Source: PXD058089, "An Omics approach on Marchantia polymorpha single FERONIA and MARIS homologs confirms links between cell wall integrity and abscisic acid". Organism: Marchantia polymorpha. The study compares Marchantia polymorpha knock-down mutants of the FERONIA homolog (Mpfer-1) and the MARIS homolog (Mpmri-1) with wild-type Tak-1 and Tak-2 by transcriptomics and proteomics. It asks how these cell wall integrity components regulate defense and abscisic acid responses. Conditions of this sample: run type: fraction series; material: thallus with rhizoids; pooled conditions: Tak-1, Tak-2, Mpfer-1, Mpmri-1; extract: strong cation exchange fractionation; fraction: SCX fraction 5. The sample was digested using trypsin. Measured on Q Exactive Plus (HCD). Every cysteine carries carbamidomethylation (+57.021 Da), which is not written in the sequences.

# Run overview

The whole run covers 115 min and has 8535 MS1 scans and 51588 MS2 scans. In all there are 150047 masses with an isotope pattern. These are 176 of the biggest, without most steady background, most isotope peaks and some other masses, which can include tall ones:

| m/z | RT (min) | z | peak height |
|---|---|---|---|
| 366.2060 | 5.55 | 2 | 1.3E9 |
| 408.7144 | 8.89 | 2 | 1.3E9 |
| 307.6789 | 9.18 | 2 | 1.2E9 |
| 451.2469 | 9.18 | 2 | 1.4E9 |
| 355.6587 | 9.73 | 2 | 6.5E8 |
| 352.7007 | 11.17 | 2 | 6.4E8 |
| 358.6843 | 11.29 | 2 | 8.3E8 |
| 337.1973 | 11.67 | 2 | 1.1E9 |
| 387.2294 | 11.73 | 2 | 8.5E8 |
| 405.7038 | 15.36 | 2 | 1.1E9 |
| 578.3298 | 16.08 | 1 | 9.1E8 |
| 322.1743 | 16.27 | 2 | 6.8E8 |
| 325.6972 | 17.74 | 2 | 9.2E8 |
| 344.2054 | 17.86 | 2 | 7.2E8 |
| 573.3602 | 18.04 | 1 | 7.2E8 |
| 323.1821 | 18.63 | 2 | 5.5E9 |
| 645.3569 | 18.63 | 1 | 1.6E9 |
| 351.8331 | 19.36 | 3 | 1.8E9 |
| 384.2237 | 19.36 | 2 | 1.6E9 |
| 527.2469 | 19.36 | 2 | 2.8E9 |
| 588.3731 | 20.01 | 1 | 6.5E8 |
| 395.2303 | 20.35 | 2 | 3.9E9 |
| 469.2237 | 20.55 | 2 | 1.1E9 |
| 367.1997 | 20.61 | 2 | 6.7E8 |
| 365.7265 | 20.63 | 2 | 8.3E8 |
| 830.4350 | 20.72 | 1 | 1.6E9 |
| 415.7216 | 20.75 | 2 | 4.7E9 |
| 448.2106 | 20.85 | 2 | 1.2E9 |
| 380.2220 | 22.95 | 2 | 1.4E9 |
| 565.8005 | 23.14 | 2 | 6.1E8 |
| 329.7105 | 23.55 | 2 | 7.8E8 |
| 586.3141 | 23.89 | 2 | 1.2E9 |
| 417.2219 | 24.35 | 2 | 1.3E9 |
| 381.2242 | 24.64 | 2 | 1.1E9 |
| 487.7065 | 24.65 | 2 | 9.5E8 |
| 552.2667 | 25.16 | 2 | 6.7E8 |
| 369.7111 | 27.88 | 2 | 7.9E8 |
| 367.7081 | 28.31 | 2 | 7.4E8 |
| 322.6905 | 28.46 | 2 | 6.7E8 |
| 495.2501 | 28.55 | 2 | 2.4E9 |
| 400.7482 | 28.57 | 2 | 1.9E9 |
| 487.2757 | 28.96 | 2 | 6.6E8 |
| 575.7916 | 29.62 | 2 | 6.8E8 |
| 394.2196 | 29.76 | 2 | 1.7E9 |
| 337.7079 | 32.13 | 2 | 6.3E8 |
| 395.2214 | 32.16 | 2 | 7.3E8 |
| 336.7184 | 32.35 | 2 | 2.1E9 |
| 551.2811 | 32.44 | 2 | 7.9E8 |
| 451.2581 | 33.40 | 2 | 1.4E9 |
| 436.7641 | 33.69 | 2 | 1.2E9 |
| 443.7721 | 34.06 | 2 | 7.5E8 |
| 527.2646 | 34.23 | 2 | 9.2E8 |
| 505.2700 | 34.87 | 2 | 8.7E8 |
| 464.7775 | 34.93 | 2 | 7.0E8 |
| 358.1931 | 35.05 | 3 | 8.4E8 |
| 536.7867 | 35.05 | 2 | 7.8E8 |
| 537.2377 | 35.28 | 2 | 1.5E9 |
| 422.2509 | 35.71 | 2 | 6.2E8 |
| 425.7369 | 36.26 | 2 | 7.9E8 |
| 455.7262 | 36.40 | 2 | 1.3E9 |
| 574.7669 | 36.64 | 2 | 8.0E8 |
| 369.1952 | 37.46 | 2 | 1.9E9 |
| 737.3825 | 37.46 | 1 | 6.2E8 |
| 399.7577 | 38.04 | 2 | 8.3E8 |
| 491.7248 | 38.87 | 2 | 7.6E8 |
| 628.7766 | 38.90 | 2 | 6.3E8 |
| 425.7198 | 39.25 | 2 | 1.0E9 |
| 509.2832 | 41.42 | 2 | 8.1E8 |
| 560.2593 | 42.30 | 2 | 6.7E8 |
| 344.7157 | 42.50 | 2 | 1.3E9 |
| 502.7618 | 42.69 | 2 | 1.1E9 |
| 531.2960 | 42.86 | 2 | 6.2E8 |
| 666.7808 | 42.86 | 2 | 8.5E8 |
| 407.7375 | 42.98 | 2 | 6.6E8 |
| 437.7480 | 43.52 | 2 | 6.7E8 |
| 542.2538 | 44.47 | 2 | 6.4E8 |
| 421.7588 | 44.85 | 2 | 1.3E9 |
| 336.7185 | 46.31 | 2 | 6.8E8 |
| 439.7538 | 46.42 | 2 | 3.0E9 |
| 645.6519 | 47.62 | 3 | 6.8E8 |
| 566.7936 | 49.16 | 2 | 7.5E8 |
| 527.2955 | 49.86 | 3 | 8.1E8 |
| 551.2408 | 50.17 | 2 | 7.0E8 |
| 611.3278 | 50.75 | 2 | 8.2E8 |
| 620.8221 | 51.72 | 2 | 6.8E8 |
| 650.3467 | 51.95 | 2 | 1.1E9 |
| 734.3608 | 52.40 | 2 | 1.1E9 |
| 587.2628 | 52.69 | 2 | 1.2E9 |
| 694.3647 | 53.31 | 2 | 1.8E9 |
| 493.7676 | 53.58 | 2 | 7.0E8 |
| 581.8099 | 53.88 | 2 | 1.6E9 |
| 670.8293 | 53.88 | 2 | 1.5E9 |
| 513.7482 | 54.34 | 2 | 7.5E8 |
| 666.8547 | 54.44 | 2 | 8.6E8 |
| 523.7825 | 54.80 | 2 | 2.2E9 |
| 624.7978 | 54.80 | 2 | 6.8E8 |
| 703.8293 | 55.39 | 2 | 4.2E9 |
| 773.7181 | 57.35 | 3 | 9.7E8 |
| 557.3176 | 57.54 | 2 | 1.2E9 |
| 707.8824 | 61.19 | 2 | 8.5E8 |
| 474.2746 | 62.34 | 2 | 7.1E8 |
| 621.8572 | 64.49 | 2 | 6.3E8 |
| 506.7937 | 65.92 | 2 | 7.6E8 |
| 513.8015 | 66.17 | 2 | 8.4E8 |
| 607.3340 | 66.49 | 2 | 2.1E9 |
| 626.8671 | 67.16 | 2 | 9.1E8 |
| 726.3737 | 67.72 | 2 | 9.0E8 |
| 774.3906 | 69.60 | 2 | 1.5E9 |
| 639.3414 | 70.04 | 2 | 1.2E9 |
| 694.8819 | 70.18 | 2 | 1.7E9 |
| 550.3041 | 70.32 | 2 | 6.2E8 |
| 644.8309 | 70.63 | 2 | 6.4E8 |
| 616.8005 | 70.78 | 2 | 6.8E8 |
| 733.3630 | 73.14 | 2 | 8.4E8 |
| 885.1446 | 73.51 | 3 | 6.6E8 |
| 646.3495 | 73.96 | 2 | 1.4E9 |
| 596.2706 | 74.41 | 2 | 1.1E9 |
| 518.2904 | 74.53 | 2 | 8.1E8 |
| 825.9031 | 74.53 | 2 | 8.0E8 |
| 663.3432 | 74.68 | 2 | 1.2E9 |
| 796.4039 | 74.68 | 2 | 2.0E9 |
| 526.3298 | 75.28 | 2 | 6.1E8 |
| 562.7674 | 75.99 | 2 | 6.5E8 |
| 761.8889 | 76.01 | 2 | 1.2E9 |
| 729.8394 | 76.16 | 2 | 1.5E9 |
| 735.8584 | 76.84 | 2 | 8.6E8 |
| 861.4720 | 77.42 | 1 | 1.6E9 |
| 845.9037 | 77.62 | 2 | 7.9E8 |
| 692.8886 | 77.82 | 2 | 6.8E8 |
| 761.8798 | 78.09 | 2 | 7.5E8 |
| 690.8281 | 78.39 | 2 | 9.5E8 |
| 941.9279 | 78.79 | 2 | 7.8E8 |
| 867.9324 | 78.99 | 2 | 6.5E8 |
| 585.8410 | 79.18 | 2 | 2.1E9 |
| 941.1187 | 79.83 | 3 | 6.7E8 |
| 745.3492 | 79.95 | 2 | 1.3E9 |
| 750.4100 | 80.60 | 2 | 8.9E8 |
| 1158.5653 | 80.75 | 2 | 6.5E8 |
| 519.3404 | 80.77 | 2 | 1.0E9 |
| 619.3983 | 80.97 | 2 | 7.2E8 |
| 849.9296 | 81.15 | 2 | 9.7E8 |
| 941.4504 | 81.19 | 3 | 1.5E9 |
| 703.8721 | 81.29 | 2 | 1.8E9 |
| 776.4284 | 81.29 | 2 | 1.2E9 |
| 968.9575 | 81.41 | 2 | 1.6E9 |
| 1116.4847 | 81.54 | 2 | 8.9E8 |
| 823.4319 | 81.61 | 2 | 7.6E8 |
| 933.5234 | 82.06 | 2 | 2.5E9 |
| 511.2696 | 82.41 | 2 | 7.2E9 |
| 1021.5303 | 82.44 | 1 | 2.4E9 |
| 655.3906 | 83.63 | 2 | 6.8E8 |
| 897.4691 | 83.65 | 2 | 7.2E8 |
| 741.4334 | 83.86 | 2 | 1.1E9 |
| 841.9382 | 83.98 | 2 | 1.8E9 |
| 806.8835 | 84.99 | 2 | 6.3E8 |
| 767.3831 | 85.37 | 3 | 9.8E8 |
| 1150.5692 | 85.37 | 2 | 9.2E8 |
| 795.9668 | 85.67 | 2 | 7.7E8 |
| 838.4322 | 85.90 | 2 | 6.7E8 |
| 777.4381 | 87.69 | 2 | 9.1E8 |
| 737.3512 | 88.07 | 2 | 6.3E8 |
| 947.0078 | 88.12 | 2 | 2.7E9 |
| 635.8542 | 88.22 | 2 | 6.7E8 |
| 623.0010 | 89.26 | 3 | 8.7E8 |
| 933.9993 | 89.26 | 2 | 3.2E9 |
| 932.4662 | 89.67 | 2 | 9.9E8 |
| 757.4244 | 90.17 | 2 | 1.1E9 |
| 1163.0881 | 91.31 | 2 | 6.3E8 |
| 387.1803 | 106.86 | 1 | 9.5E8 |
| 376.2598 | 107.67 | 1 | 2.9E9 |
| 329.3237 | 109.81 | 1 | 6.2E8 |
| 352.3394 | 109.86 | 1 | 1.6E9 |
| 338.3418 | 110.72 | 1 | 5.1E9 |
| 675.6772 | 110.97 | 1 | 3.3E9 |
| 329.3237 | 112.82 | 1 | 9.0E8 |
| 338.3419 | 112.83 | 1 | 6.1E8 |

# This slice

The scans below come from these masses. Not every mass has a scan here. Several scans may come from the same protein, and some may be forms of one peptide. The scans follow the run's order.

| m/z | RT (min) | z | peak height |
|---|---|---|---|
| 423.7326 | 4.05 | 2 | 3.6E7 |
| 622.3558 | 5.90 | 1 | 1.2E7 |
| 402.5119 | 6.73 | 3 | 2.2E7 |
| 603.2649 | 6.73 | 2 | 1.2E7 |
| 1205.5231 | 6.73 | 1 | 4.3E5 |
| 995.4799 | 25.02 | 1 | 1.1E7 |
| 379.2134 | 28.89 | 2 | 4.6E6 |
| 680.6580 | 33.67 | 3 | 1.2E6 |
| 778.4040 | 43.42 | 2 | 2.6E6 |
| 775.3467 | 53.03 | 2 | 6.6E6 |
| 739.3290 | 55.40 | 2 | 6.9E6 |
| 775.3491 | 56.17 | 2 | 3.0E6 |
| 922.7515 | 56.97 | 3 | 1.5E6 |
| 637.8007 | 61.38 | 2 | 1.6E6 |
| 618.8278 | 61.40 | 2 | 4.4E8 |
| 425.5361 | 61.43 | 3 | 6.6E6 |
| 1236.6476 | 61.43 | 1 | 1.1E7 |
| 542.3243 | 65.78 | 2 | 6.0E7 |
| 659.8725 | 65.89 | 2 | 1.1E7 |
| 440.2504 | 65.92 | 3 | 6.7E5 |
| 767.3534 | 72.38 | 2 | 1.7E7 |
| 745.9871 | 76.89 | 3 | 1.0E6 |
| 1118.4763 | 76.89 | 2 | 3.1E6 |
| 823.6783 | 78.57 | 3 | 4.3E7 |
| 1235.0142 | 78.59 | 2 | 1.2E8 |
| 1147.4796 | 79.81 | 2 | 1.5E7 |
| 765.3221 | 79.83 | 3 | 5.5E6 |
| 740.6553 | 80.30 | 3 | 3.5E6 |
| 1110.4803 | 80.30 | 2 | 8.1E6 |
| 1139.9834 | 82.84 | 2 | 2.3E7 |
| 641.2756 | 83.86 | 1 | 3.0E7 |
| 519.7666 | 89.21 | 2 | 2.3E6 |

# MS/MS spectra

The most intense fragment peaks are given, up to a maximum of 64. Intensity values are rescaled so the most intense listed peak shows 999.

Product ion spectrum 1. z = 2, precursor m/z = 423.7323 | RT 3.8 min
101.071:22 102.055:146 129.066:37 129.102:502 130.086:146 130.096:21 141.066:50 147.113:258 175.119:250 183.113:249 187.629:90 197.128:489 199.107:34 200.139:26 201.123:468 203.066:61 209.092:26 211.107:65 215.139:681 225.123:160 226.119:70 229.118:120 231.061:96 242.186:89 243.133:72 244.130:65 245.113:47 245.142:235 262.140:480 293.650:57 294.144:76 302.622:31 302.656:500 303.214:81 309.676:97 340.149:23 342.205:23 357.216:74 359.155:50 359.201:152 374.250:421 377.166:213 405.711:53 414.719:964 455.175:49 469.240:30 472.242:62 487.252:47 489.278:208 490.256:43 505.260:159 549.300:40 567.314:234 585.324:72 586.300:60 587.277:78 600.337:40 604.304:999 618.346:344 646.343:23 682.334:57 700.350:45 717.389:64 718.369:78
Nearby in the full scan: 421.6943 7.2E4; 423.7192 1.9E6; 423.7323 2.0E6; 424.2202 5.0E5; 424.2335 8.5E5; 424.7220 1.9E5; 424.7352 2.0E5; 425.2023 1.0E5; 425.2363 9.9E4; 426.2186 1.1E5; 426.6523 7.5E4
Ranked matches: {"KIDDLDK": "possible, 45%", "KIDDIDK": "possible, 45%"}
Annotation (best match): 129.10: y(1)-H2O+; 262.14: y(2)+; 147.11: y(1)+; 567.31: b(5)-H2O+; 130.09: y(1)-NH3+; 242.19: b(2)+; 718.37: y(6)+; 357.22: b(3)+; 585.32: b(5)+; 244.13: y(2)-H2O+; 472.24: b(4)+; 682.33: b(6)-H2O+; 245.11: y(2)-NH3+; 700.35: b(6)+; 490.26: y(4)+
Another precursor seems to contribute: EVLKDDK (2+), giving 229.12: b(2)+; 342.21: b(3)+; 377.17: y(3)+; 505.26: y(4)+; 618.35: y(5)+

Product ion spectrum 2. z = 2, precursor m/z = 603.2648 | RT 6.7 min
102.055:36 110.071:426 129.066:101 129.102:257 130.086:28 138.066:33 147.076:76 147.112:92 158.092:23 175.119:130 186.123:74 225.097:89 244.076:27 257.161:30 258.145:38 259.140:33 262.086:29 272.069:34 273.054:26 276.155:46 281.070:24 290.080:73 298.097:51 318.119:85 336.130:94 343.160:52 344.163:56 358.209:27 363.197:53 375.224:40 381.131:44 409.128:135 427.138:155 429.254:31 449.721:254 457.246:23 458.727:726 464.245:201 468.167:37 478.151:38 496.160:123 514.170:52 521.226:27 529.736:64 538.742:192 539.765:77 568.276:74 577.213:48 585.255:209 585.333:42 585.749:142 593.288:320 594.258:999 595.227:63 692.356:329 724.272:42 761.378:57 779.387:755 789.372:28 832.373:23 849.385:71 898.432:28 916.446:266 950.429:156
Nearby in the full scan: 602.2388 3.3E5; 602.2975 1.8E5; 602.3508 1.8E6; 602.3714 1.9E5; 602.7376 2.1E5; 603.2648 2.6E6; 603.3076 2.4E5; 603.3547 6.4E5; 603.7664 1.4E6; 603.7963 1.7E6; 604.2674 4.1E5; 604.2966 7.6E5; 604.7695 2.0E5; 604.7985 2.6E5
Ranked matches: {"ECHSVETSTR": "confident, 99%"}
Annotation: 594.26: p-H2O++; 779.39: y(7)+; 458.73: y(8)++; 110.07: Imm-H; 692.36: y(6)+; 593.29: y(5)+; 916.45: y(8)+; 449.72: y(8)-H2O++; 464.25: y(4)+; 538.74: y(9)++; 427.14: b(3)+; 409.13: b(3)-H2O+; 175.12: y(1)+; 496.16: b(4)-H2O+; 225.10: internal HS; 290.08: b(2)+; 529.74: y(9)-H2O++; 595.23: b(5)-H2O+; 761.38: y(7)-H2O+; 363.20: y(3)+; 514.17: b(4)+; 298.10: internal CH; 724.27: b(6)-H2O+; 102.06: a(1)+; 272.07: b(2)-H2O+; 259.14: y(2)-NH3+; 262.09: a(2)+; 898.43: y(8)-H2O+; 158.09: y(1)-NH3+

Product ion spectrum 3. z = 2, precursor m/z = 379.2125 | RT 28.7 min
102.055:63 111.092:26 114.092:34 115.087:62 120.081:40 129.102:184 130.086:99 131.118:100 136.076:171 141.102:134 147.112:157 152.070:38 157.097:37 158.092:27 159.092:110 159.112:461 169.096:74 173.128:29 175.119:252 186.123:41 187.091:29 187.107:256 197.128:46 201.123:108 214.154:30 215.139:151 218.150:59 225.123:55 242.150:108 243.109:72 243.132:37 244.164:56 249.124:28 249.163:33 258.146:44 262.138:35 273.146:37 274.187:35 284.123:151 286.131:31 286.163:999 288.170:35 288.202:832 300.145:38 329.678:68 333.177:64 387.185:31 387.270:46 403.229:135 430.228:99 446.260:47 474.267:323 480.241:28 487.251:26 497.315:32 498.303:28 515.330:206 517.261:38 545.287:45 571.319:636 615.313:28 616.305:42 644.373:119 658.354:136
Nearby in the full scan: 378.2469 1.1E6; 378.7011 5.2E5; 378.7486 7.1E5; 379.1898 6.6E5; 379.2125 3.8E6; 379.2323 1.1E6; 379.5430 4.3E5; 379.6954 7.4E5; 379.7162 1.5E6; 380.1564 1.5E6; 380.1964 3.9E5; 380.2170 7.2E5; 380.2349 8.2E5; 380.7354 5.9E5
Ranked matches: {"VSPADIR": "confident, 99%"}
Annotation: 286.16: y(5)++; 288.20: y(2)+; 571.32: y(5)+; 159.11: a(2)+; 474.27: y(4)+; 187.11: b(2)+; 175.12: y(1)+; 284.12: internal PAD; 658.35: y(6)+; 403.23: y(3)+; 169.10: b(2)-H2O+; 329.68: y(6)++; 158.09: y(1)-NH3+

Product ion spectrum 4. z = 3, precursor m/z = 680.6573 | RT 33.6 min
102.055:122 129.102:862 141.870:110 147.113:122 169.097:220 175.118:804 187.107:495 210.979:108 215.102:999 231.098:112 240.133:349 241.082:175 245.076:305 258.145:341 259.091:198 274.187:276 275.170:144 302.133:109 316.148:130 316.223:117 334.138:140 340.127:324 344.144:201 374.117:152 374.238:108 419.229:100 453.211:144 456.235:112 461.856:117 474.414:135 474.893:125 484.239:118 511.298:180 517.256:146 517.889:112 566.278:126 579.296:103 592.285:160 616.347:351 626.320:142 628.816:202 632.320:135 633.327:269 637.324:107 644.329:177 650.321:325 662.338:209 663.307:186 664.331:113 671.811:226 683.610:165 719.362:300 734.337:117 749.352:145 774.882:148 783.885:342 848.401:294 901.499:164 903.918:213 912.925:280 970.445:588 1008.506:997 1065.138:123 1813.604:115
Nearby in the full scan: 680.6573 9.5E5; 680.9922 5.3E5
Ranked matches: {"VDEEETAEKPGIDDHVQK picked at isotope +1": "confident, 99%"}
Annotation: 215.10: b(2)+; 1008.51: y(9)+; 129.10: y(1)-H2O+; 970.45: y(17)++; 187.11: a(2)+; 783.89: y(14)++; 258.15: y(2)-NH3+; 245.08: internal DE; 719.36: y(13)++; 848.40: y(15)++; 912.93: y(16)++; 633.33: y(11)++; 903.92: y(16)-H2O++; 344.14: b(3)+; 259.09: internal EE; 511.30: y(4)+; 241.08: internal EE-H2O; 374.12: internal DEE; 774.88: y(14)-H2O++; 275.17: y(2)+; 626.32: y(5)+; 316.15: a(3)+; 102.06: Imm-E; 147.11: y(1)+; 456.24: y(8)++; 231.10: internal ET; 302.13: internal ETA; 374.24: y(3)+

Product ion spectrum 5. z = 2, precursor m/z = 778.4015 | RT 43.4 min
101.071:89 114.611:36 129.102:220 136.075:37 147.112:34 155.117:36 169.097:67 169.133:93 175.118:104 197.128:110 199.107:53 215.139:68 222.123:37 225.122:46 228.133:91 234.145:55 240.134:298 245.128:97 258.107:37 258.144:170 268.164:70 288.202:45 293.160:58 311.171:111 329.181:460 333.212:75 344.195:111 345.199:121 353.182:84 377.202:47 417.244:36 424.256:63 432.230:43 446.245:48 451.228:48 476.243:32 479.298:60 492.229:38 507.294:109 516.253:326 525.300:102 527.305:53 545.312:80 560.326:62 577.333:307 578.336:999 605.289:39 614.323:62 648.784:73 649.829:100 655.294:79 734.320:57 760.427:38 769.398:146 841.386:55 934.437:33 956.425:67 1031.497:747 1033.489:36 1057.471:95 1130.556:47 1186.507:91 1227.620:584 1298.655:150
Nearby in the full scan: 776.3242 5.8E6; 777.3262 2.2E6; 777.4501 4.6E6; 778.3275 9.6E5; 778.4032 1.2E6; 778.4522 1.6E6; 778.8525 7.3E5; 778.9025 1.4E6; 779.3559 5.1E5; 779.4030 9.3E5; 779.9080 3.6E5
Ranked matches: {"EKAPVPTVEEATER": "confident, 99%"}
Annotation: 1031.50: y(9)+; 1227.62: y(11)+; 329.18: b(3)+; 516.25: y(9)++; 240.13: b(2)-H2O+; 258.14: b(2)+; 1298.66: y(12)+; 769.40: p-H2O++; 311.17: b(3)-H2O+; 197.13: internal PV; 507.29: b(5)-H2O+; 175.12: y(1)+; 525.30: b(5)+; 649.83: y(12)++; 169.13: internal PV-CO; 268.16: internal APV; 169.10: internal AP; 614.32: y(11)++; 734.32: y(6)+; 199.11: internal PT; 1130.56: y(10)+; 605.29: y(5)+; 934.44: y(8)+; 476.24: y(4)+
Another precursor seems to contribute: ELQETDSVYDTEK (2+), giving 147.11: y(1)+; 377.20: y(3)+; 492.23: y(4)+; 655.29: y(5)+; 841.39: y(7)+; 1057.47: y(9)+; 1186.51: y(10)+

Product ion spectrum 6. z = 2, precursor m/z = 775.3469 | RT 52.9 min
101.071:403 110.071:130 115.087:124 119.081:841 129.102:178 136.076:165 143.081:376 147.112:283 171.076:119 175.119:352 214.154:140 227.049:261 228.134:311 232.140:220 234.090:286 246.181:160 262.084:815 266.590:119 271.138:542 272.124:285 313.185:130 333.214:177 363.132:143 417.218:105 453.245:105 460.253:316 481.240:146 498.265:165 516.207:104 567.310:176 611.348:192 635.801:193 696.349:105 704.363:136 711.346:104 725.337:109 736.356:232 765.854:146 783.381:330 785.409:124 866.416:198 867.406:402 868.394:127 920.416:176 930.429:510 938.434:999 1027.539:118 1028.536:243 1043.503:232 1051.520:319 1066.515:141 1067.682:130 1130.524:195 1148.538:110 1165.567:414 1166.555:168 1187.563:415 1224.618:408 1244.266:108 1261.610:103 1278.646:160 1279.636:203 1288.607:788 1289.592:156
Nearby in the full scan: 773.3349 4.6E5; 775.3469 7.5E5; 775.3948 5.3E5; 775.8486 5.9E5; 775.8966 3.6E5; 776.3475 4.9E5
Ranked matches: {"TCTGSM[Oxidation]LSESFSVK": "confident, 98%"}
Annotation: 262.08: b(2)+; 1288.61: y(12)+; 1187.56: y(11)+; 783.38: y(7)+; 234.09: a(2)+; 147.11: y(1)+; 1043.50: y(9)+; 1130.52: y(10)+; 635.80: y(12)-H2O++; 129.10: y(1)-H2O+; 333.21: y(3)+; 567.31: y(5)+; 246.18: y(2)+; 363.13: b(3)+; 696.35: y(6)+

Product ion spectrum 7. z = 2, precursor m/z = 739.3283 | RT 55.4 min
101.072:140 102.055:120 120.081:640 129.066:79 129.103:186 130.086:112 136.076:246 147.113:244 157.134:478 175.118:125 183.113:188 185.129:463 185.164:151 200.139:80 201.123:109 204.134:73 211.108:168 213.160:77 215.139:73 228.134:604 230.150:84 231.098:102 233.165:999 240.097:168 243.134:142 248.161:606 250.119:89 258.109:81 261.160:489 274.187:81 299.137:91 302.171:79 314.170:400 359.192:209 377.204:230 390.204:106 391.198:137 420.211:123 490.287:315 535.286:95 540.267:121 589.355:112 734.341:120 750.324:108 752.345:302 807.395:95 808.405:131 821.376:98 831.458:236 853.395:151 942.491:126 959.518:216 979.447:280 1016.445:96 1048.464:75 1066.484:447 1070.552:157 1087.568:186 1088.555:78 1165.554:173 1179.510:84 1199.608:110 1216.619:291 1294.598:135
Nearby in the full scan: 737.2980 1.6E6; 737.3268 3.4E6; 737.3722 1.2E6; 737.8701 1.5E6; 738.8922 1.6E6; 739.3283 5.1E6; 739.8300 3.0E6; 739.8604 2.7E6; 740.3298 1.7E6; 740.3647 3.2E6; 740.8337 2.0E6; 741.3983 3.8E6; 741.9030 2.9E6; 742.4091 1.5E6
Ranked matches: no confident match
Seems to contain ions of: FLEQQNQVLETK (2+), giving 147.11: y(1)+; 248.16: y(2)+; 261.16: b(2)+; 377.20: y(3)+; 390.20: b(3)+; 490.29: y(4)+; 589.36: y(5)+; 831.46: y(7)+; 959.52: y(8)+; 1087.57: y(9)+; 1216.62: y(10)+

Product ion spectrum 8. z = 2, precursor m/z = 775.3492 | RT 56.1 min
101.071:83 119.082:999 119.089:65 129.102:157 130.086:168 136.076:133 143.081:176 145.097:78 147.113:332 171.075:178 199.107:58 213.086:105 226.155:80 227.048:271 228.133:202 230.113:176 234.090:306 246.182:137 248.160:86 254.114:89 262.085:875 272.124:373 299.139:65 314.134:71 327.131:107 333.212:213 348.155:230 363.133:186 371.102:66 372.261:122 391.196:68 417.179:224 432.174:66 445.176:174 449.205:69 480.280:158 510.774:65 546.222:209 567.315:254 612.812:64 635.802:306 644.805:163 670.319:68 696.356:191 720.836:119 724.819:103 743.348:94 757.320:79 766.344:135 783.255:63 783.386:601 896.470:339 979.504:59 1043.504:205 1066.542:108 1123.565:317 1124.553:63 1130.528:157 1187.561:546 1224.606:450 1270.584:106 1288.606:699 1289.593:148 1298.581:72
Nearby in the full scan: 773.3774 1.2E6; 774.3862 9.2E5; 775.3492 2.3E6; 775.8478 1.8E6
The same precursor as scan 6, but 3 min later. The peaks in common include scan 6's y(3)+, y(5)+, y(6)+, y(7)+, y(9)+, y(10)+, y(11)+ and y(12)+.
Ranked matches: {"TCTGSM[Oxidation]LSESFSVK": "confident, 99%"}
Annotation: 262.09: b(2)+; 1288.61: y(12)+; 783.39: y(7)+; 1187.56: y(11)+; 1224.61: y(12)-CH4SO+; 896.47: y(8)+; 147.11: y(1)+; 1123.57: y(11)-CH4SO+; 635.80: y(12)-H2O++; 234.09: a(2)+; 567.32: y(5)+; 348.16: internal SM[Oxidation]L; 333.21: y(3)+; 1043.50: y(9)+; 696.36: y(6)+; 363.13: b(3)+; 130.09: y(1)-NH3+; 644.81: y(12)++; 480.28: y(4)+; 129.10: y(1)-H2O+; 1130.53: y(10)+; 246.18: y(2)+; 766.34: p-H2O++; 1066.54: y(10)-CH4SO+; 1270.58: y(12)-H2O+; 724.82: y(13)++; 743.35: p-CH4SO++; 612.81: y(12)-CH4SO++; 979.50: y(9)-CH4SO+

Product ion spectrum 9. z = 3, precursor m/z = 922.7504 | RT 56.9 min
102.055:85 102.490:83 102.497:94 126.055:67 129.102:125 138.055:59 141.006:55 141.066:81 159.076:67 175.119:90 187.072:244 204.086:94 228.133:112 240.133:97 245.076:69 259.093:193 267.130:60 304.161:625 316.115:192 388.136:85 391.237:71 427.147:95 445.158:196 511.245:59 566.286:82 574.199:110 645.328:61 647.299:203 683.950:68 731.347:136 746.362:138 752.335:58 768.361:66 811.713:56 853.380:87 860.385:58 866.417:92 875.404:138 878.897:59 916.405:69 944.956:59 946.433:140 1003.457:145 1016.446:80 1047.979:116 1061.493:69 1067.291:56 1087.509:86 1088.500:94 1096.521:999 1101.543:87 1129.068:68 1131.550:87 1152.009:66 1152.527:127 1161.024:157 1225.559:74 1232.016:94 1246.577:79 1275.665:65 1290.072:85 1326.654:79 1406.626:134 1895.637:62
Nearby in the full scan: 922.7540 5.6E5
Ranked matches: {"ADEEEPSFEKEEVDKQEVVEDER picked at isotope +1": "confident, 99%"}
Annotation: 1096.52: y(18)++; 304.16: y(2)+; 187.07: b(2)+; 647.30: y(5)+; 445.16: b(4)+; 259.09: internal EE; 316.12: b(3)+; 1161.02: y(19)++; 1003.46: y(8)+; 746.36: y(6)+; 875.40: y(7)+; 1152.53: y(19)-NH3++; 1047.98: y(17)++; 574.20: b(5)+; 427.15: b(4)-H2O+; 866.42: y(14)++; 175.12: y(1)+; 1131.55: y(9)+; 1087.51: y(18)-H2O++; 102.06: Imm-E; 1290.07: y(21)++; 388.14: internal EEE; 566.29: y(9)++; 1246.58: y(10)+; 1225.56: y(20)++; 245.08: internal DE; 916.41: p-H2O+++; 159.08: a(2)+; 860.39: y(21)+++

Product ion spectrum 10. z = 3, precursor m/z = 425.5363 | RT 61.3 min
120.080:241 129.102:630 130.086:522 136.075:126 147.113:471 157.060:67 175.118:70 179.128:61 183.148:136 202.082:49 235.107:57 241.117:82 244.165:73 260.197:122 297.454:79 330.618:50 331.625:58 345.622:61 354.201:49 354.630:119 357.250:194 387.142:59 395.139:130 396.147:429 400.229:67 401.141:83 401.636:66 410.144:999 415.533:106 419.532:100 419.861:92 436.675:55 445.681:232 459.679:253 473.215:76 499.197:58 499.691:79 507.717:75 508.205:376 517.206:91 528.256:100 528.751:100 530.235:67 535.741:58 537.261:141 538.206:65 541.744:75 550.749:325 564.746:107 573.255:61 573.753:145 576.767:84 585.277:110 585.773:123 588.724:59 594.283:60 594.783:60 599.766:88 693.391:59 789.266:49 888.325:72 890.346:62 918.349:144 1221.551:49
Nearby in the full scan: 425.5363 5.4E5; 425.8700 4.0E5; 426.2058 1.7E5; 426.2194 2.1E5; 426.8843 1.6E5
Ranked matches: {"SNYISSEVPLK with a calcium ion in place of two protons (+37.947 Da) (unlocalised)": "probable, 90%"}
Annotation: 129.10: y(1)-H2O+; 130.09: y(1)-NH3+; 147.11: y(1)+; 357.25: y(3)+; 918.35: b(8)+; 537.26: y(9)++; 136.08: Imm-Y; 585.77: y(10)-NH3++; 260.20: y(2)+; 585.28: y(10)-H2O++; 419.53: p-H2O+++; 528.26: y(9)-H2O++; 528.75: y(9)-NH3++; 419.86: p-NH3+++; 179.13: y(3)++; 594.78: y(10)++ M+1; 594.28: y(10)++; 202.08: b(2)+

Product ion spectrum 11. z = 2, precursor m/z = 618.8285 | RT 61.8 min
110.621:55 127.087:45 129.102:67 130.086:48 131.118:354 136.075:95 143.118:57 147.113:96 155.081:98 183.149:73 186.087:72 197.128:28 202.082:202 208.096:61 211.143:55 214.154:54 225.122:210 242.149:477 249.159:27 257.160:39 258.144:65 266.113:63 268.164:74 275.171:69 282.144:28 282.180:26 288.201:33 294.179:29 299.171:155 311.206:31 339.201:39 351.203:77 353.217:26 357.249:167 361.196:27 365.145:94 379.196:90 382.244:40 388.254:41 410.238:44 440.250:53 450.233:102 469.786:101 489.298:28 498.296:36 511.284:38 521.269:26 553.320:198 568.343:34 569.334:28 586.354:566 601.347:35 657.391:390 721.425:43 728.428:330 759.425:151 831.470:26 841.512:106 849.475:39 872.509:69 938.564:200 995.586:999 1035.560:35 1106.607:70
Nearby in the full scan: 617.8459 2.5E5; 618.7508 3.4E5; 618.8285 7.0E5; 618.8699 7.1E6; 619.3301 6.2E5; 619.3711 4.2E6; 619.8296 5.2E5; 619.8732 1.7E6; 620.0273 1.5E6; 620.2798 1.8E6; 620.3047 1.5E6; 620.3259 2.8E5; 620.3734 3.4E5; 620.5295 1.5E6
Relative to scan 10, this peptide measures about 37.94 Da lighter. The peaks in common include that scan's b(2)+, y(1)+ and y(3)+.
Ranked matches: {"SNYISSEVPLK": "probable, 90%"}
Annotation: 202.08: b(2)+; 357.25: y(3)+; 759.43: y(7)+; 147.11: y(1)+; 136.08: Imm-Y; 365.15: b(3)+; 872.51: y(8)+; 129.10: y(1)-H2O+; 130.09: y(1)-NH3+

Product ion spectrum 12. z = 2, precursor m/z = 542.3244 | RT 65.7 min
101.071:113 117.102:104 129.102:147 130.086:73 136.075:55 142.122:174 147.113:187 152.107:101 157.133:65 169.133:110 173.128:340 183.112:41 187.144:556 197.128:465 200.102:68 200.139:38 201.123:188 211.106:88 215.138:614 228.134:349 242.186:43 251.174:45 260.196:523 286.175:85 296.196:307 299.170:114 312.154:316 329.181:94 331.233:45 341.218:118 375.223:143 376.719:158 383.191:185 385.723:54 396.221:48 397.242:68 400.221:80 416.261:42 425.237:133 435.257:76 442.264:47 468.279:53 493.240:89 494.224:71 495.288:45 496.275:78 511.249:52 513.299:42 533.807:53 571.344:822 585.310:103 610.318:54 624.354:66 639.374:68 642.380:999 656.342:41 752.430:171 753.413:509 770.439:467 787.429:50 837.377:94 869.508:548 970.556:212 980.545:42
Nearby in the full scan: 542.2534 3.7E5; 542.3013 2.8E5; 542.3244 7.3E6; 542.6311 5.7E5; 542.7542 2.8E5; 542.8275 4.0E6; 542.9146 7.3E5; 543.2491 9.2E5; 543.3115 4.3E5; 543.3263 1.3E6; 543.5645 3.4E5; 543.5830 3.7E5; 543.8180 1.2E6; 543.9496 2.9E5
Ranked matches: {"LTVQAPVDIK": "confident, 99%"}
Annotation: 642.38: y(6)+; 571.34: y(5)+; 215.14: b(2)+; 187.14: a(2)+; 869.51: y(8)+; 260.20: y(2)+; 753.41: y(7)-NH3+; 770.44: y(7)+; 197.13: b(2)-H2O+; 228.13: internal VQ; 173.13: internal TV-CO; 312.15: internal PVD; 296.20: b(3)-H2O+; 970.56: y(9)+; 201.12: internal TV; 147.11: y(1)+; 383.19: internal APVD; 752.43: y(7)-H2O+; 376.72: y(7)-H2O++; 129.10: y(1)-H2O+; 375.22: y(3)+; 425.24: b(4)-NH3+; 299.17: internal VQA; 101.07: Imm-Q; 329.18: internal TVQ; 286.18: y(5)++; 400.22: internal TVQA; 496.28: b(5)-NH3+; 435.26: y(8)++; 130.09: y(1)-NH3+; 200.10: internal QA; 385.72: y(7)++; 533.81: p-NH3++; 396.22: internal VQAP; 442.26: b(4)+; 495.29: b(5)-H2O+; 242.19: y(2)-H2O+; 513.30: b(5)+; 183.11: internal TV-H2O; 200.14: internal VQ-CO

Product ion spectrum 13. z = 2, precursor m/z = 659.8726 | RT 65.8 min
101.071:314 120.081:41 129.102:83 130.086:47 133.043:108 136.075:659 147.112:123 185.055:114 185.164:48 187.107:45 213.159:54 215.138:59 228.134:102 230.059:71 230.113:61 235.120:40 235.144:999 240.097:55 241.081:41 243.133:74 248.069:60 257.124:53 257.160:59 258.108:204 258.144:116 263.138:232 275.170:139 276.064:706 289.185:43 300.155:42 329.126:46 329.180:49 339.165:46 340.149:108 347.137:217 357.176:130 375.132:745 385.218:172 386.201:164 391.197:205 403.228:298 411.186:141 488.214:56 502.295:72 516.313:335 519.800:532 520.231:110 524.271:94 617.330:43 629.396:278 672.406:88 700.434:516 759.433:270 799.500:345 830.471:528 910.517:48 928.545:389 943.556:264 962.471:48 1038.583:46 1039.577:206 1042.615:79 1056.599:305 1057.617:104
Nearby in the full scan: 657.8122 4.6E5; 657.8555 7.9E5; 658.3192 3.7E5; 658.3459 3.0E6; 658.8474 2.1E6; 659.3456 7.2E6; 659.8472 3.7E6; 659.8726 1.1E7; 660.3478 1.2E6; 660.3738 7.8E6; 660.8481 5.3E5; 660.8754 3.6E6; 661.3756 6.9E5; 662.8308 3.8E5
Ranked matches: {"YVQEVALLQQK": "confident, 99%"}
Annotation: 235.14: a(2)+; 136.08: Imm-Y; 519.80: y(9)-H2O++; 700.43: y(6)+; 928.55: y(8)+; 799.50: y(7)+; 516.31: y(4)+; 101.07: Imm-Q; 1056.60: y(9)+; 403.23: y(3)+; 629.40: y(5)+; 263.14: b(2)+; 1039.58: y(9)-NH3+; 391.20: b(3)+; 258.11: internal QE; 385.22: y(3)-H2O+; 386.20: y(3)-NH3+; 275.17: y(2)+; 357.18: internal VQE; 147.11: y(1)+; 258.14: y(2)-NH3+; 228.13: internal VQ; 129.10: y(1)-H2O+; 230.11: internal QE-CO; 257.16: y(2)-H2O+; 240.10: internal QE-H2O; 257.12: internal QQ; 130.09: y(1)-NH3+; 1038.58: y(9)-H2O+; 339.17: internal VQE-H2O; 300.16: internal EVA
Another precursor seems to contribute: CDVIASGIVNAAK (2+), giving 276.06: b(2)+; 289.19: y(3)+; 375.13: b(3)+; 488.21: b(4)+; 502.30: y(5)+; 672.41: y(7)+; 759.43: y(8)+; 830.47: y(9)+; 943.56: y(10)+; 1042.62: y(11)+

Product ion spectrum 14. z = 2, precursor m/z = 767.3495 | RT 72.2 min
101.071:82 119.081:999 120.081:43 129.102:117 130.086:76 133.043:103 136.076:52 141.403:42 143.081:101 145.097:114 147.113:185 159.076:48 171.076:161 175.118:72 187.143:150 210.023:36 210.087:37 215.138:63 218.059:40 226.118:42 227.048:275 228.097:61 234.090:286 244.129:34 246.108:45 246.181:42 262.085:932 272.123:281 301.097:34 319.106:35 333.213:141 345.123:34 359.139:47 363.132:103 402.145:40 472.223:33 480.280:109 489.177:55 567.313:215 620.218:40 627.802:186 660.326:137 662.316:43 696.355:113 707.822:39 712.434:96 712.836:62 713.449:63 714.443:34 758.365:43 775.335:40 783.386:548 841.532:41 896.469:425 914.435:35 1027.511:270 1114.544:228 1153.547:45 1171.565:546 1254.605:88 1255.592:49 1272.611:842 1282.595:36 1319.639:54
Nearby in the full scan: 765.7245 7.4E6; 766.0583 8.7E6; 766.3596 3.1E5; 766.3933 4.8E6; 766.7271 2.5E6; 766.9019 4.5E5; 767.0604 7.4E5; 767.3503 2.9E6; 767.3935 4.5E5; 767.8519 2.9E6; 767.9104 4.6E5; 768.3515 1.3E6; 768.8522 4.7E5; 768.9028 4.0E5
Against scan 6, this peptide measures about 15.99 Da lighter. Recurring here: scan 6's b(2)+, b(3)+, y(1)+, y(2)+, y(3)+, y(5)+, y(6)+ and y(7)+. Shifted by that mass: scan 6's y(9)+ to 1027.51, y(10)+ to 1114.54, y(11)+ to 1171.57, y(12)+ to 1272.61.
Ranked matches: {"TCTGSMLSESFSVK": "confident, 99%"}
Annotation: 262.09: b(2)+; 1272.61: y(12)+; 783.39: y(7)+; 1171.57: y(11)+; 896.47: y(8)+; 234.09: a(2)+; 1027.51: y(9)+; 1114.54: y(10)+; 567.31: y(5)+; 627.80: y(12)-H2O++; 147.11: y(1)+; 333.21: y(3)+; 129.10: y(1)-H2O+; 696.36: y(6)+; 480.28: y(4)+; 133.04: Imm-C(cam); 363.13: b(3)+; 1254.61: y(12)-H2O+; 130.09: y(1)-NH3+; 228.10: internal TGS-H2O; 489.18: b(5)-H2O+; 1255.59: y(12)-NH3+; 159.08: internal TG; 1153.55: y(11)-H2O+; 246.11: internal TGS; 120.08: Imm-F; 246.18: y(2)+; 402.15: b(4)-H2O+; 620.22: b(6)-H2O+; 707.82: y(13)-H2O++; 319.11: internal CTG; 345.12: b(3)-H2O+; 301.10: internal CTG-H2O

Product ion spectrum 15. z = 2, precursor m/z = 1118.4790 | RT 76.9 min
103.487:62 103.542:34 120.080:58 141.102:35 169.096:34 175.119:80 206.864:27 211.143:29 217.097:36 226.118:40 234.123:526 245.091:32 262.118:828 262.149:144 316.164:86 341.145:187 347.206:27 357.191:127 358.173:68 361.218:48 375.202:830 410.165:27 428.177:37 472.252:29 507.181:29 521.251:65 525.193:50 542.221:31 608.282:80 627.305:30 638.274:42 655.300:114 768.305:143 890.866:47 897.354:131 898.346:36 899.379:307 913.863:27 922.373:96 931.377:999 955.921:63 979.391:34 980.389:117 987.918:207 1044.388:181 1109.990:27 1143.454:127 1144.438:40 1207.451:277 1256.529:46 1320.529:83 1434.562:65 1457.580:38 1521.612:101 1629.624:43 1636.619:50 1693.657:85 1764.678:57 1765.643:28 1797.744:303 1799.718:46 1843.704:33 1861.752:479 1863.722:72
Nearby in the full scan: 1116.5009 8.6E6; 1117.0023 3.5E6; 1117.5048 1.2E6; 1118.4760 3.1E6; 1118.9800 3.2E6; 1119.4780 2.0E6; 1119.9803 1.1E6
Ranked matches: {"NFLPAGDSNLYM[Oxidation]ECSCVSR": "confident, 99%"}
Annotation: 931.38: y(16)++; 375.20: b(3)+; 262.12: b(2)+; 234.12: a(2)+; 1861.75: y(16)+; 899.38: b(9)-NH3+; 1797.74: y(16)-CH4SO+; 1207.45: y(9)+; 987.92: y(17)++; 341.15: internal PAGD; 1044.39: y(8)+; 262.15: y(2)+; 768.31: y(6)+; 897.35: y(7)+; 357.19: b(3)-H2O+; 1143.45: y(9)-CH4SO+; 980.39: y(8)-CH4SO+; 1521.61: y(12)+; 922.37: y(16)-H2O++; 1693.66: y(14)+; 1320.53: y(10)+; 608.28: y(5)+; 175.12: y(1)+; 358.17: b(3)-NH3+; 1434.56: y(11)+; 521.25: y(4)+; 955.92: y(17)-CH4SO++; 120.08: Imm-F; 1764.68: y(15)+; 1636.62: y(13)+; 361.22: y(3)+; 1256.53: y(10)-CH4SO+; 226.12: internal PAG; 428.18: internal PAGDS; 141.10: internal PA-CO; 169.10: internal PA; 979.39: y(17)-NH3++; 245.09: b(2)-NH3+; 542.22: internal PAGDSN; 211.14: internal LP; 472.25: b(4)+; 347.21: a(3)+

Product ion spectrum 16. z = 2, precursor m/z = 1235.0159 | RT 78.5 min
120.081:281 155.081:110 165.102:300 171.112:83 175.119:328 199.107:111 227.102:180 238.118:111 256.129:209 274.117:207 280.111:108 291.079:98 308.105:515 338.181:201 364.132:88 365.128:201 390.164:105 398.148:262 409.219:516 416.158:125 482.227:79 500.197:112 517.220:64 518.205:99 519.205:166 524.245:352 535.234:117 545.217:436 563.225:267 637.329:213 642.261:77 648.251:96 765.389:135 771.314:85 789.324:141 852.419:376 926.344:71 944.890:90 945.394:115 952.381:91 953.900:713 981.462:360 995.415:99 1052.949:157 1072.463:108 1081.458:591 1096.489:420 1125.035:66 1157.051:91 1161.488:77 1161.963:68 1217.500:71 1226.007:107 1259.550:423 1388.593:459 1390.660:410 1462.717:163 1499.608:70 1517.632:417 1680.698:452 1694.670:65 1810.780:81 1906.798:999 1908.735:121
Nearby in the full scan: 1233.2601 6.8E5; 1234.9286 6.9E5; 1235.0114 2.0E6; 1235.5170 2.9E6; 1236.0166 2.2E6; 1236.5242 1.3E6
Ranked matches: {"FCGPTPEYEEYDESQLDAYR": "confident, 99%"}
Annotation: 1906.80: y(15)+; 953.90: y(15)++; 1081.46: y(18)++; 409.22: y(3)+; 308.11: b(2)+; 1388.59: y(11)+; 1680.70: y(13)+; 545.22: b(5)-H2O+; 1259.55: y(10)+; 1096.49: y(9)+; 1517.63: y(12)+; 852.42: y(7)+; 981.46: y(8)+; 524.25: y(4)+; 175.12: y(1)+; 120.08: Imm-F; 563.23: b(5)+; 637.33: y(5)+; 256.13: internal GPT; 338.18: y(2)+; 365.13: b(3)+; 227.10: internal PE; 519.21: internal PEYE; 1052.95: y(17)++; 789.32: b(7)+; 765.39: y(6)+; 416.16: internal CGPT; 535.23: a(5)+; 945.39: y(15)-NH3++; 199.11: internal PT; 238.12: internal GPT-H2O; 155.08: internal GP; 1072.46: y(18)-H2O++; 280.11: a(2)+; 1226.01: p-H2O++; 390.16: internal PEY; 995.42: y(16)-H2O++; 648.25: internal PEYEE; 952.38: b(8)+; 944.89: y(15)-H2O++; 771.31: b(7)-H2O+; 171.11: internal PT-CO

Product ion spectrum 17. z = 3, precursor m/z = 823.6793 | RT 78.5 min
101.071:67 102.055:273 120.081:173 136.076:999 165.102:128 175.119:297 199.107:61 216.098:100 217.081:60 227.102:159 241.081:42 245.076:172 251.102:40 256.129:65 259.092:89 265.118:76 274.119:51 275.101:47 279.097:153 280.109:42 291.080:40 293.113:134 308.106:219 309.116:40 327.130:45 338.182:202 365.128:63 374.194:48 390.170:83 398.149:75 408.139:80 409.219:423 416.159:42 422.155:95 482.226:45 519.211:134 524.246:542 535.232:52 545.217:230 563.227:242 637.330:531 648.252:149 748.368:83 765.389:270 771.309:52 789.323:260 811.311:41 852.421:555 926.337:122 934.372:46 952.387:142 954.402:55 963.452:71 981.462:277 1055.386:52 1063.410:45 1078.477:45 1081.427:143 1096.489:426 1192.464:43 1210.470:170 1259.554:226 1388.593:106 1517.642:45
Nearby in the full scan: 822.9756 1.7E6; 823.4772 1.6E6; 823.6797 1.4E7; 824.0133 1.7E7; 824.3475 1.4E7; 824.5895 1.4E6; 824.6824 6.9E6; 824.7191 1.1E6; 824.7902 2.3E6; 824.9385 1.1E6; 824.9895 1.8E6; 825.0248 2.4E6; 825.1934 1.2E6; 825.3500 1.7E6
The same neutral mass as scan 16, in a different charge state and at about the same time. The peaks in common include scan 16's y(5)+, y(6)+, y(7)+, y(8)+, y(9)+, y(10)+, y(11)+ and y(12)+.
Ranked matches: {"FCGPTPEYEEYDESQLDAYR": "confident, 99%"}
Annotation: 136.08: Imm-Y; 852.42: y(7)+; 524.25: y(4)+; 637.33: y(5)+; 1096.49: y(9)+; 409.22: y(3)+; 175.12: y(1)+; 981.46: y(8)+; 102.06: Imm-E; 765.39: y(6)+; 789.32: b(7)+; 563.23: b(5)+; 545.22: b(5)-H2O+; 1259.55: y(10)+; 308.11: b(2)+; 338.18: y(2)+; 120.08: Imm-F; 245.08: internal DE; 1210.47: b(10)+; 227.10: internal PE; 279.10: internal YD; 648.25: internal PEYEE; 1081.43: b(9)+; 952.39: b(8)+; 519.21: internal PEYE; 293.11: internal EY; 1388.59: y(11)+; 216.10: internal SQ; 422.16: internal EYE; 259.09: internal EE; 748.37: y(6)-NH3+; 408.14: internal EYD; 265.12: internal EY-CO; 963.45: y(8)-H2O+; 101.07: Imm-Q; 256.13: internal GPT; 365.13: b(3)+; 199.11: internal PT; 217.08: internal ES; 535.23: a(5)+; 771.31: b(7)-H2O+; 374.19: y(6)-H2O++; 275.10: internal EY-H2O; 934.37: b(8)-H2O+; 482.23: y(8)-H2O++; 1063.41: b(9)-H2O+; 1517.64: y(12)+; 1078.48: y(9)-H2O+; 1192.46: b(10)-H2O+; 416.16: internal CGPT; 241.08: internal EE-H2O; 280.11: a(2)+; 811.31: internal PEYEEY; 251.10: internal YD-CO

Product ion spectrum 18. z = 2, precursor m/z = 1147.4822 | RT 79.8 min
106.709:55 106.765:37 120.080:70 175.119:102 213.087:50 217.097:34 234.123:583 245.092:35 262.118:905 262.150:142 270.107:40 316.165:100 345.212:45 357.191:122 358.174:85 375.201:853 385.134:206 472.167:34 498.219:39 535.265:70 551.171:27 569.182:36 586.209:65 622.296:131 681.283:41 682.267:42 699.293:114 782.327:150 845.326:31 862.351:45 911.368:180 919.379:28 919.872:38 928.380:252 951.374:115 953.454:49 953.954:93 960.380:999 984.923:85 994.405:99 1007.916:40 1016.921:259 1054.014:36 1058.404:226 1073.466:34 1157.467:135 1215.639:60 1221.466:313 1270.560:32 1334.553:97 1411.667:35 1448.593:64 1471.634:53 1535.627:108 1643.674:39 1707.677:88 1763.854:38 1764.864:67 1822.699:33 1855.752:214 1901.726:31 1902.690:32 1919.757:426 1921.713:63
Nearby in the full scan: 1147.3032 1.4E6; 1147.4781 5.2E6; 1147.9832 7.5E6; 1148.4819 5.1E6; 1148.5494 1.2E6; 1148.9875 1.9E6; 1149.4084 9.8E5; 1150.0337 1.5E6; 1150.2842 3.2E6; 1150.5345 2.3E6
Ranked matches: {"NFLPDGDSNLYM[Oxidation]ECSCLSR": "confident, 99%"}
Annotation: 960.38: y(16)++; 262.12: b(2)+; 375.20: b(3)+; 234.12: a(2)+; 1221.47: y(9)+; 1016.92: y(17)++; 928.38: y(16)-CH4SO++; 1058.40: y(8)+; 1855.75: y(16)-CH4SO+; 385.13: internal PDGD; 911.37: y(7)+; 782.33: y(6)+; 262.15: y(2)+; 1157.47: y(9)-CH4SO+; 622.30: y(5)+; 357.19: b(3)-H2O+; 951.37: y(16)-H2O++; 1535.63: y(12)+; 175.12: y(1)+; 994.41: y(8)-CH4SO+; 1334.55: y(10)+; 1707.68: y(14)+; 358.17: b(3)-NH3+; 984.92: y(17)-CH4SO++; 535.27: y(4)+; 120.08: Imm-F; 586.21: internal PDGDSN; 1448.59: y(11)+; 1471.63: y(12)-CH4SO+; 213.09: internal PD; 270.11: internal PDG; 1007.92: y(17)-H2O++; 1643.67: y(14)-CH4SO+; 245.09: b(2)-NH3+; 472.17: internal PDGDS; 1822.70: y(15)+; 1902.69: b(16)-NH3+; 1270.56: y(10)-CH4SO+

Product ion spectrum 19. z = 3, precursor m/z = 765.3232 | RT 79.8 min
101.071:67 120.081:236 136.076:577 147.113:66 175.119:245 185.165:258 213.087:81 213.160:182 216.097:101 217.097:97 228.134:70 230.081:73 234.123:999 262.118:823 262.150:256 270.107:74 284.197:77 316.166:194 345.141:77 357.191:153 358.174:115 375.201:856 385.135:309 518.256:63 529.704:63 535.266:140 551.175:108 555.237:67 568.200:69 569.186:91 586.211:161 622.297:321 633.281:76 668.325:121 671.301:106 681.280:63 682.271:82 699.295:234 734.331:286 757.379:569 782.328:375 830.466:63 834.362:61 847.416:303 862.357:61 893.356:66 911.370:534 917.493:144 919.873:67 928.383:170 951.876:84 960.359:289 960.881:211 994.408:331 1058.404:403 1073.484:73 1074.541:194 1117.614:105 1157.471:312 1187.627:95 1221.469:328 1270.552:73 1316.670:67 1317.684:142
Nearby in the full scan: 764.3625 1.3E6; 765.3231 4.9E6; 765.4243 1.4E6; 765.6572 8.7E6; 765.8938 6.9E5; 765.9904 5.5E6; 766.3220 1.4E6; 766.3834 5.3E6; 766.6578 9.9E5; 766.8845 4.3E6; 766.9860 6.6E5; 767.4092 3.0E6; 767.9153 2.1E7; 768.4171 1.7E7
Same neutral mass as scan 18, at another charge and at about the same time. Shared peaks include that scan's y(1)+, y(2)+, y(4)+, y(5)+, y(6)+, y(7)+, y(8)+ and y(9)+.
Ranked matches: {"NFLPDGDSNLYM[Oxidation]ECSCLSR": "confident, 99%"}
Annotation: 234.12: a(2)+; 375.20: b(3)+; 262.12: b(2)+; 136.08: Imm-Y; 911.37: y(7)+; 1058.40: y(8)+; 782.33: y(6)+; 994.41: y(8)-CH4SO+; 1221.47: y(9)+; 622.30: y(5)+; 1157.47: y(9)-CH4SO+; 385.14: internal PDGD; 262.15: y(2)+; 175.12: y(1)+; 120.08: Imm-F; 586.21: internal PDGDSN; 357.19: b(3)-H2O+; 535.27: y(4)+; 358.17: b(3)-NH3+; 951.88: y(16)-NH3++; 213.09: internal PD; 270.11: internal PDG; 1270.55: y(10)-CH4SO+; 1073.48: b(10)+; 228.13: internal NL; 893.36: y(7)-H2O+; 529.70: y(8)++

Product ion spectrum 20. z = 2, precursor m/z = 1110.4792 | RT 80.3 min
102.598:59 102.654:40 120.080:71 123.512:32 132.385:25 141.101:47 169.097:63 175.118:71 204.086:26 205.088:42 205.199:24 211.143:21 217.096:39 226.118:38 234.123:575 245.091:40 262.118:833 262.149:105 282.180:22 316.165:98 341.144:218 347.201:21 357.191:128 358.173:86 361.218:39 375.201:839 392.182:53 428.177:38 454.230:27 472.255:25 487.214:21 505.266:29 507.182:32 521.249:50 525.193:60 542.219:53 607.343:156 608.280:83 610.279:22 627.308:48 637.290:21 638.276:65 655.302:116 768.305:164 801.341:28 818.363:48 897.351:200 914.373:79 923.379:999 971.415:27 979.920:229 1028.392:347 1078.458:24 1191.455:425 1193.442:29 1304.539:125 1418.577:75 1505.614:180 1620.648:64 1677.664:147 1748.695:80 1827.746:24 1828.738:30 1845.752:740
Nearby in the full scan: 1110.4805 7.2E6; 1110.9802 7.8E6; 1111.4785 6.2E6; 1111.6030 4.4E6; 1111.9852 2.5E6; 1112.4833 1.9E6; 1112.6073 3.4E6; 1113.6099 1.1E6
Relative to scan 15, the neutral mass is about 16.00 Da lighter. Recurring here: that scan's b(4)+, y(1)+, y(2)+, y(3)+, y(4)+, y(5)+, y(6)+ and y(7)+. Moved by the same mass: scan 15's y(8)+ to 1028.39, y(9)+ to 1191.46, y(10)+ to 1304.54, y(11)+ to 1418.58, y(12)+ to 1505.61.
Ranked matches: {"NFLPAGDSNLYMECSCVSR": "confident, 99%"}
Annotation: 923.38: y(16)++; 375.20: b(3)+; 262.12: b(2)+; 1845.75: y(16)+; 234.12: a(2)+; 1191.46: y(9)+; 1028.39: y(8)+; 979.92: y(17)++; 341.14: internal PAGD; 897.35: y(7)+; 1505.61: y(12)+; 768.31: y(6)+; 1677.66: y(14)+; 357.19: b(3)-H2O+; 1304.54: y(10)+; 262.15: y(2)+; 358.17: b(3)-NH3+; 608.28: y(5)+; 1748.70: y(15)+; 914.37: y(16)-H2O++; 1418.58: y(11)+; 175.12: y(1)+; 120.08: Imm-F; 1620.65: y(13)+; 169.10: internal PA; 542.22: internal PAGDSN; 521.25: y(4)+; 141.10: internal PA-CO; 245.09: b(2)-NH3+; 361.22: y(3)+; 428.18: internal PAGDS; 226.12: internal PAG; 1828.74: y(16)-NH3+; 971.42: y(17)-NH3++; 472.26: b(4)+; 1827.75: y(16)-H2O+; 282.18: internal LPA; 211.14: internal LP

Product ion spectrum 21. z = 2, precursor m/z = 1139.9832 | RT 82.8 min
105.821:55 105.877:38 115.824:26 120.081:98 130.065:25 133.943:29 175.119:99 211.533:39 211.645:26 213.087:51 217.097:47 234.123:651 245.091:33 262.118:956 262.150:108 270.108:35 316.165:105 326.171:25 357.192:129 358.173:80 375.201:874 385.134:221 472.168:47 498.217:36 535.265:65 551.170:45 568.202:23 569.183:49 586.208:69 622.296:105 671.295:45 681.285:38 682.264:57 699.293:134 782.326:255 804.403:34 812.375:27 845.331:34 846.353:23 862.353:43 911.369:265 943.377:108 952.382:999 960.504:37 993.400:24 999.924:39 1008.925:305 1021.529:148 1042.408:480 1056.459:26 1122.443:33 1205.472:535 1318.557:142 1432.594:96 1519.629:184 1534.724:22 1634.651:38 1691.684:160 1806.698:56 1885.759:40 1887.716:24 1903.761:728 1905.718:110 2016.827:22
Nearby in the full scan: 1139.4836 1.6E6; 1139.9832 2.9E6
Ranked matches: {"NFLPDGDSNLYMECSCLSR picked at isotope +1": "confident, 99%"}
Annotation: 952.38: y(16)++; 262.12: b(2)+; 375.20: b(3)+; 234.12: a(2)+; 1205.47: y(9)+; 1042.41: y(8)+; 1008.93: y(17)++; 911.37: y(7)+; 782.33: y(6)+; 385.13: internal PDGD; 1519.63: y(12)+; 1691.68: y(14)+; 1318.56: y(10)+; 357.19: b(3)-H2O+; 943.38: b(9)-NH3+; 262.15: y(2)+; 622.30: y(5)+; 175.12: y(1)+; 120.08: Imm-F; 1432.59: y(11)+; 358.17: b(3)-NH3+; 586.21: internal PDGDSN; 535.27: y(4)+; 1806.70: y(15)+; 213.09: internal PD; 472.17: internal PDGDS; 1885.76: y(16)-H2O+; 999.92: y(17)-H2O++; 1634.65: y(13)+; 270.11: internal PDG; 245.09: b(2)-NH3+; 1056.46: b(10)-NH3+; 326.17: internal LPD; 846.35: b(8)+

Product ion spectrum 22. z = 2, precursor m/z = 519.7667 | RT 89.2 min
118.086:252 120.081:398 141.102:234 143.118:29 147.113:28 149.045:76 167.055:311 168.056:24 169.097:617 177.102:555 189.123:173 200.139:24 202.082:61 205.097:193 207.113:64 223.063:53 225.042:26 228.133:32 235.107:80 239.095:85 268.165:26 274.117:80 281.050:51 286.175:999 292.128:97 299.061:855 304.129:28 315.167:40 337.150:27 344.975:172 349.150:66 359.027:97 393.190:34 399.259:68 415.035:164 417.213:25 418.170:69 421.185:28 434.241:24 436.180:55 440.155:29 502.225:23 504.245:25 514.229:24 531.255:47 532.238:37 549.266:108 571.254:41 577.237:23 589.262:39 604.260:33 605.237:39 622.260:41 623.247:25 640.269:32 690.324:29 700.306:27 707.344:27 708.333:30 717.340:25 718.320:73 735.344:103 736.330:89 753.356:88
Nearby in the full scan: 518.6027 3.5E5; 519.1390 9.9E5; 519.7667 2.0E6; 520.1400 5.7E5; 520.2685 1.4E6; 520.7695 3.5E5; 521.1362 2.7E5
Ranked matches: {"GFSFSNIPAV": "confident, 99%"}
Annotation: 286.18: y(3)+; 169.10: internal PA; 177.10: a(2)+; 120.08: Imm-F; 118.09: y(1)+; 141.10: internal PA-CO; 205.10: b(2)+; 189.12: y(2)+; 735.34: b(7)-H2O+; 292.13: b(3)+; 736.33: b(7)-NH3+; 753.36: b(7)+; 235.11: internal FS; 274.12: b(3)-H2O+; 399.26: y(4)+; 349.15: internal FSN; 207.11: internal FS-CO; 202.08: internal SN; 436.18: internal SFSN; 622.26: b(6)-H2O+; 315.17: internal SNI; 640.27: b(6)+; 228.13: internal NI; 421.19: b(4)-H2O+; 268.17: y(3)-H2O+; 623.25: b(6)-NH3+; 200.14: internal NI-CO

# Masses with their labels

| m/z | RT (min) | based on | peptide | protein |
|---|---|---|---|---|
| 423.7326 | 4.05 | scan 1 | KIDDLDK (I or L uncertain) | Charged multivesicular body protein 5 (A0A176VI87) |
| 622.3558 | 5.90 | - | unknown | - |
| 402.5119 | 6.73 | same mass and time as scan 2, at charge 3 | ECHSVETSTR | Uncharacterized protein (A0AAF6B0F5) |
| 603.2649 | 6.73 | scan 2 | ECHSVETSTR | Uncharacterized protein (A0AAF6B0F5) |
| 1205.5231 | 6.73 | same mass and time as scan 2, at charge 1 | ECHSVETSTR | Uncharacterized protein (A0AAF6B0F5) |
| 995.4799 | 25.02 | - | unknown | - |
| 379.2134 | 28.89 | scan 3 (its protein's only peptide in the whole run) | VSPADIR | LSM1 (rests on one peptide) |
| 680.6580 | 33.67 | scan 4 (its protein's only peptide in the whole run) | VDEEETAEKPGIDDHVQK picked at isotope +1 | Rad21/Rec8-like protein N-terminal domain-containing protein (A0AAF6BF03) (rests on one peptide) |
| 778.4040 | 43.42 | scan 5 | EKAPVPTVEEATER | Charged multivesicular body protein 5 (A0A176VI87) |
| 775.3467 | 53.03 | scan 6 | TCTGSM[Oxidation]LSESFSVK | Uncharacterized protein (A0AAF6B0F5) |
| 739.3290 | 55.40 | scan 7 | unknown | - |
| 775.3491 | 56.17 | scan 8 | TCTGSM[Oxidation]LSESFSVK | Uncharacterized protein (A0AAF6B0F5) |
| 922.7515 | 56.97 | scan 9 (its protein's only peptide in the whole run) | ADEEEPSFEKEEVDKQEVVEDER picked at isotope +1 | Rad21/Rec8-like protein N-terminal domain-containing protein (A0AAF6BF03) (rests on one peptide) |
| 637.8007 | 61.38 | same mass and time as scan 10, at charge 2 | SNYISSEVPLK + a calcium ion in place of two protons (+37.947 Da) (site open) | Uncharacterized protein (A0AAF6B0F5) |
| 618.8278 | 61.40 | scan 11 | SNYISSEVPLK | Uncharacterized protein (A0AAF6B0F5) |
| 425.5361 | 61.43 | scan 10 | SNYISSEVPLK and a calcium ion in place of two protons (+37.947 Da), position not fixed by the fragments | Uncharacterized protein (A0AAF6B0F5) |
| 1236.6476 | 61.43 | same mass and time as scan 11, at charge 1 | SNYISSEVPLK | Uncharacterized protein (A0AAF6B0F5) |
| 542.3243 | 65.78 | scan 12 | LTVQAPVDIK | a variant or close relative of Uncharacterized protein (A0AAF6B0F5) |
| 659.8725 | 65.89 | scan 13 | YVQEVALLQQK | EFTS |
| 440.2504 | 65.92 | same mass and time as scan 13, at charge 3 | YVQEVALLQQK | EFTS |
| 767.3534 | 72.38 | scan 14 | TCTGSMLSESFSVK | Uncharacterized protein (A0AAF6B0F5) |
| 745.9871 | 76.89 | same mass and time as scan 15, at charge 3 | NFLPAGDSNLYM[Oxidation]ECSCVSR | a variant or close relative of Uncharacterized protein (A0AAF6B0F5) |
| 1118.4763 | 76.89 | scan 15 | NFLPAGDSNLYM[Oxidation]ECSCVSR | a variant or close relative of Uncharacterized protein (A0AAF6B0F5) |
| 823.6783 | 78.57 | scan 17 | FCGPTPEYEEYDESQLDAYR | Uncharacterized protein (A0AAF6B0F5) |
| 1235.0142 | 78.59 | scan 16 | FCGPTPEYEEYDESQLDAYR | Uncharacterized protein (A0AAF6B0F5) |
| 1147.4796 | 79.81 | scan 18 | NFLPDGDSNLYM[Oxidation]ECSCLSR | Uncharacterized protein (A0AAF6B0F5) |
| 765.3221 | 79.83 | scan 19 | NFLPDGDSNLYM[Oxidation]ECSCLSR | Uncharacterized protein (A0AAF6B0F5) |
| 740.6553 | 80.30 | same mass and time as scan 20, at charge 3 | NFLPAGDSNLYMECSCVSR | a variant or close relative of Uncharacterized protein (A0AAF6B0F5) |
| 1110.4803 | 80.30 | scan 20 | NFLPAGDSNLYMECSCVSR | a variant or close relative of Uncharacterized protein (A0AAF6B0F5) |
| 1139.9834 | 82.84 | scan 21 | NFLPDGDSNLYMECSCLSR picked at isotope +1 | Uncharacterized protein (A0AAF6B0F5) |
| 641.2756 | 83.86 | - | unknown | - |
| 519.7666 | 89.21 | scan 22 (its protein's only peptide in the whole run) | GFSFSNIPAV | Transmembrane protein 230 (A0A176W1P2) (rests on one peptide) |

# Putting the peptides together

- Scans 1 and 5: 2 peptides of Charged multivesicular body protein 5 (AXG93_2584s1560, A0A176VI87). These scans cover residues 10-23 and 124-130 of its 243 residues.
- Scans 2, 6, 8, 10, 11, 12, 14, 15, 16, 17, 18, 19, 20 and 21: 7 peptides of Uncharacterized protein (Mp_3g13500, A0AAF6B0F5) or of its close relatives.
- Scans 4 and 9: 2 peptides of Rad21/Rec8-like protein N-terminal domain-containing protein (Mp_5g04800, A0AAF6BF03). These scans cover residues 321-361 of its 1103 residues.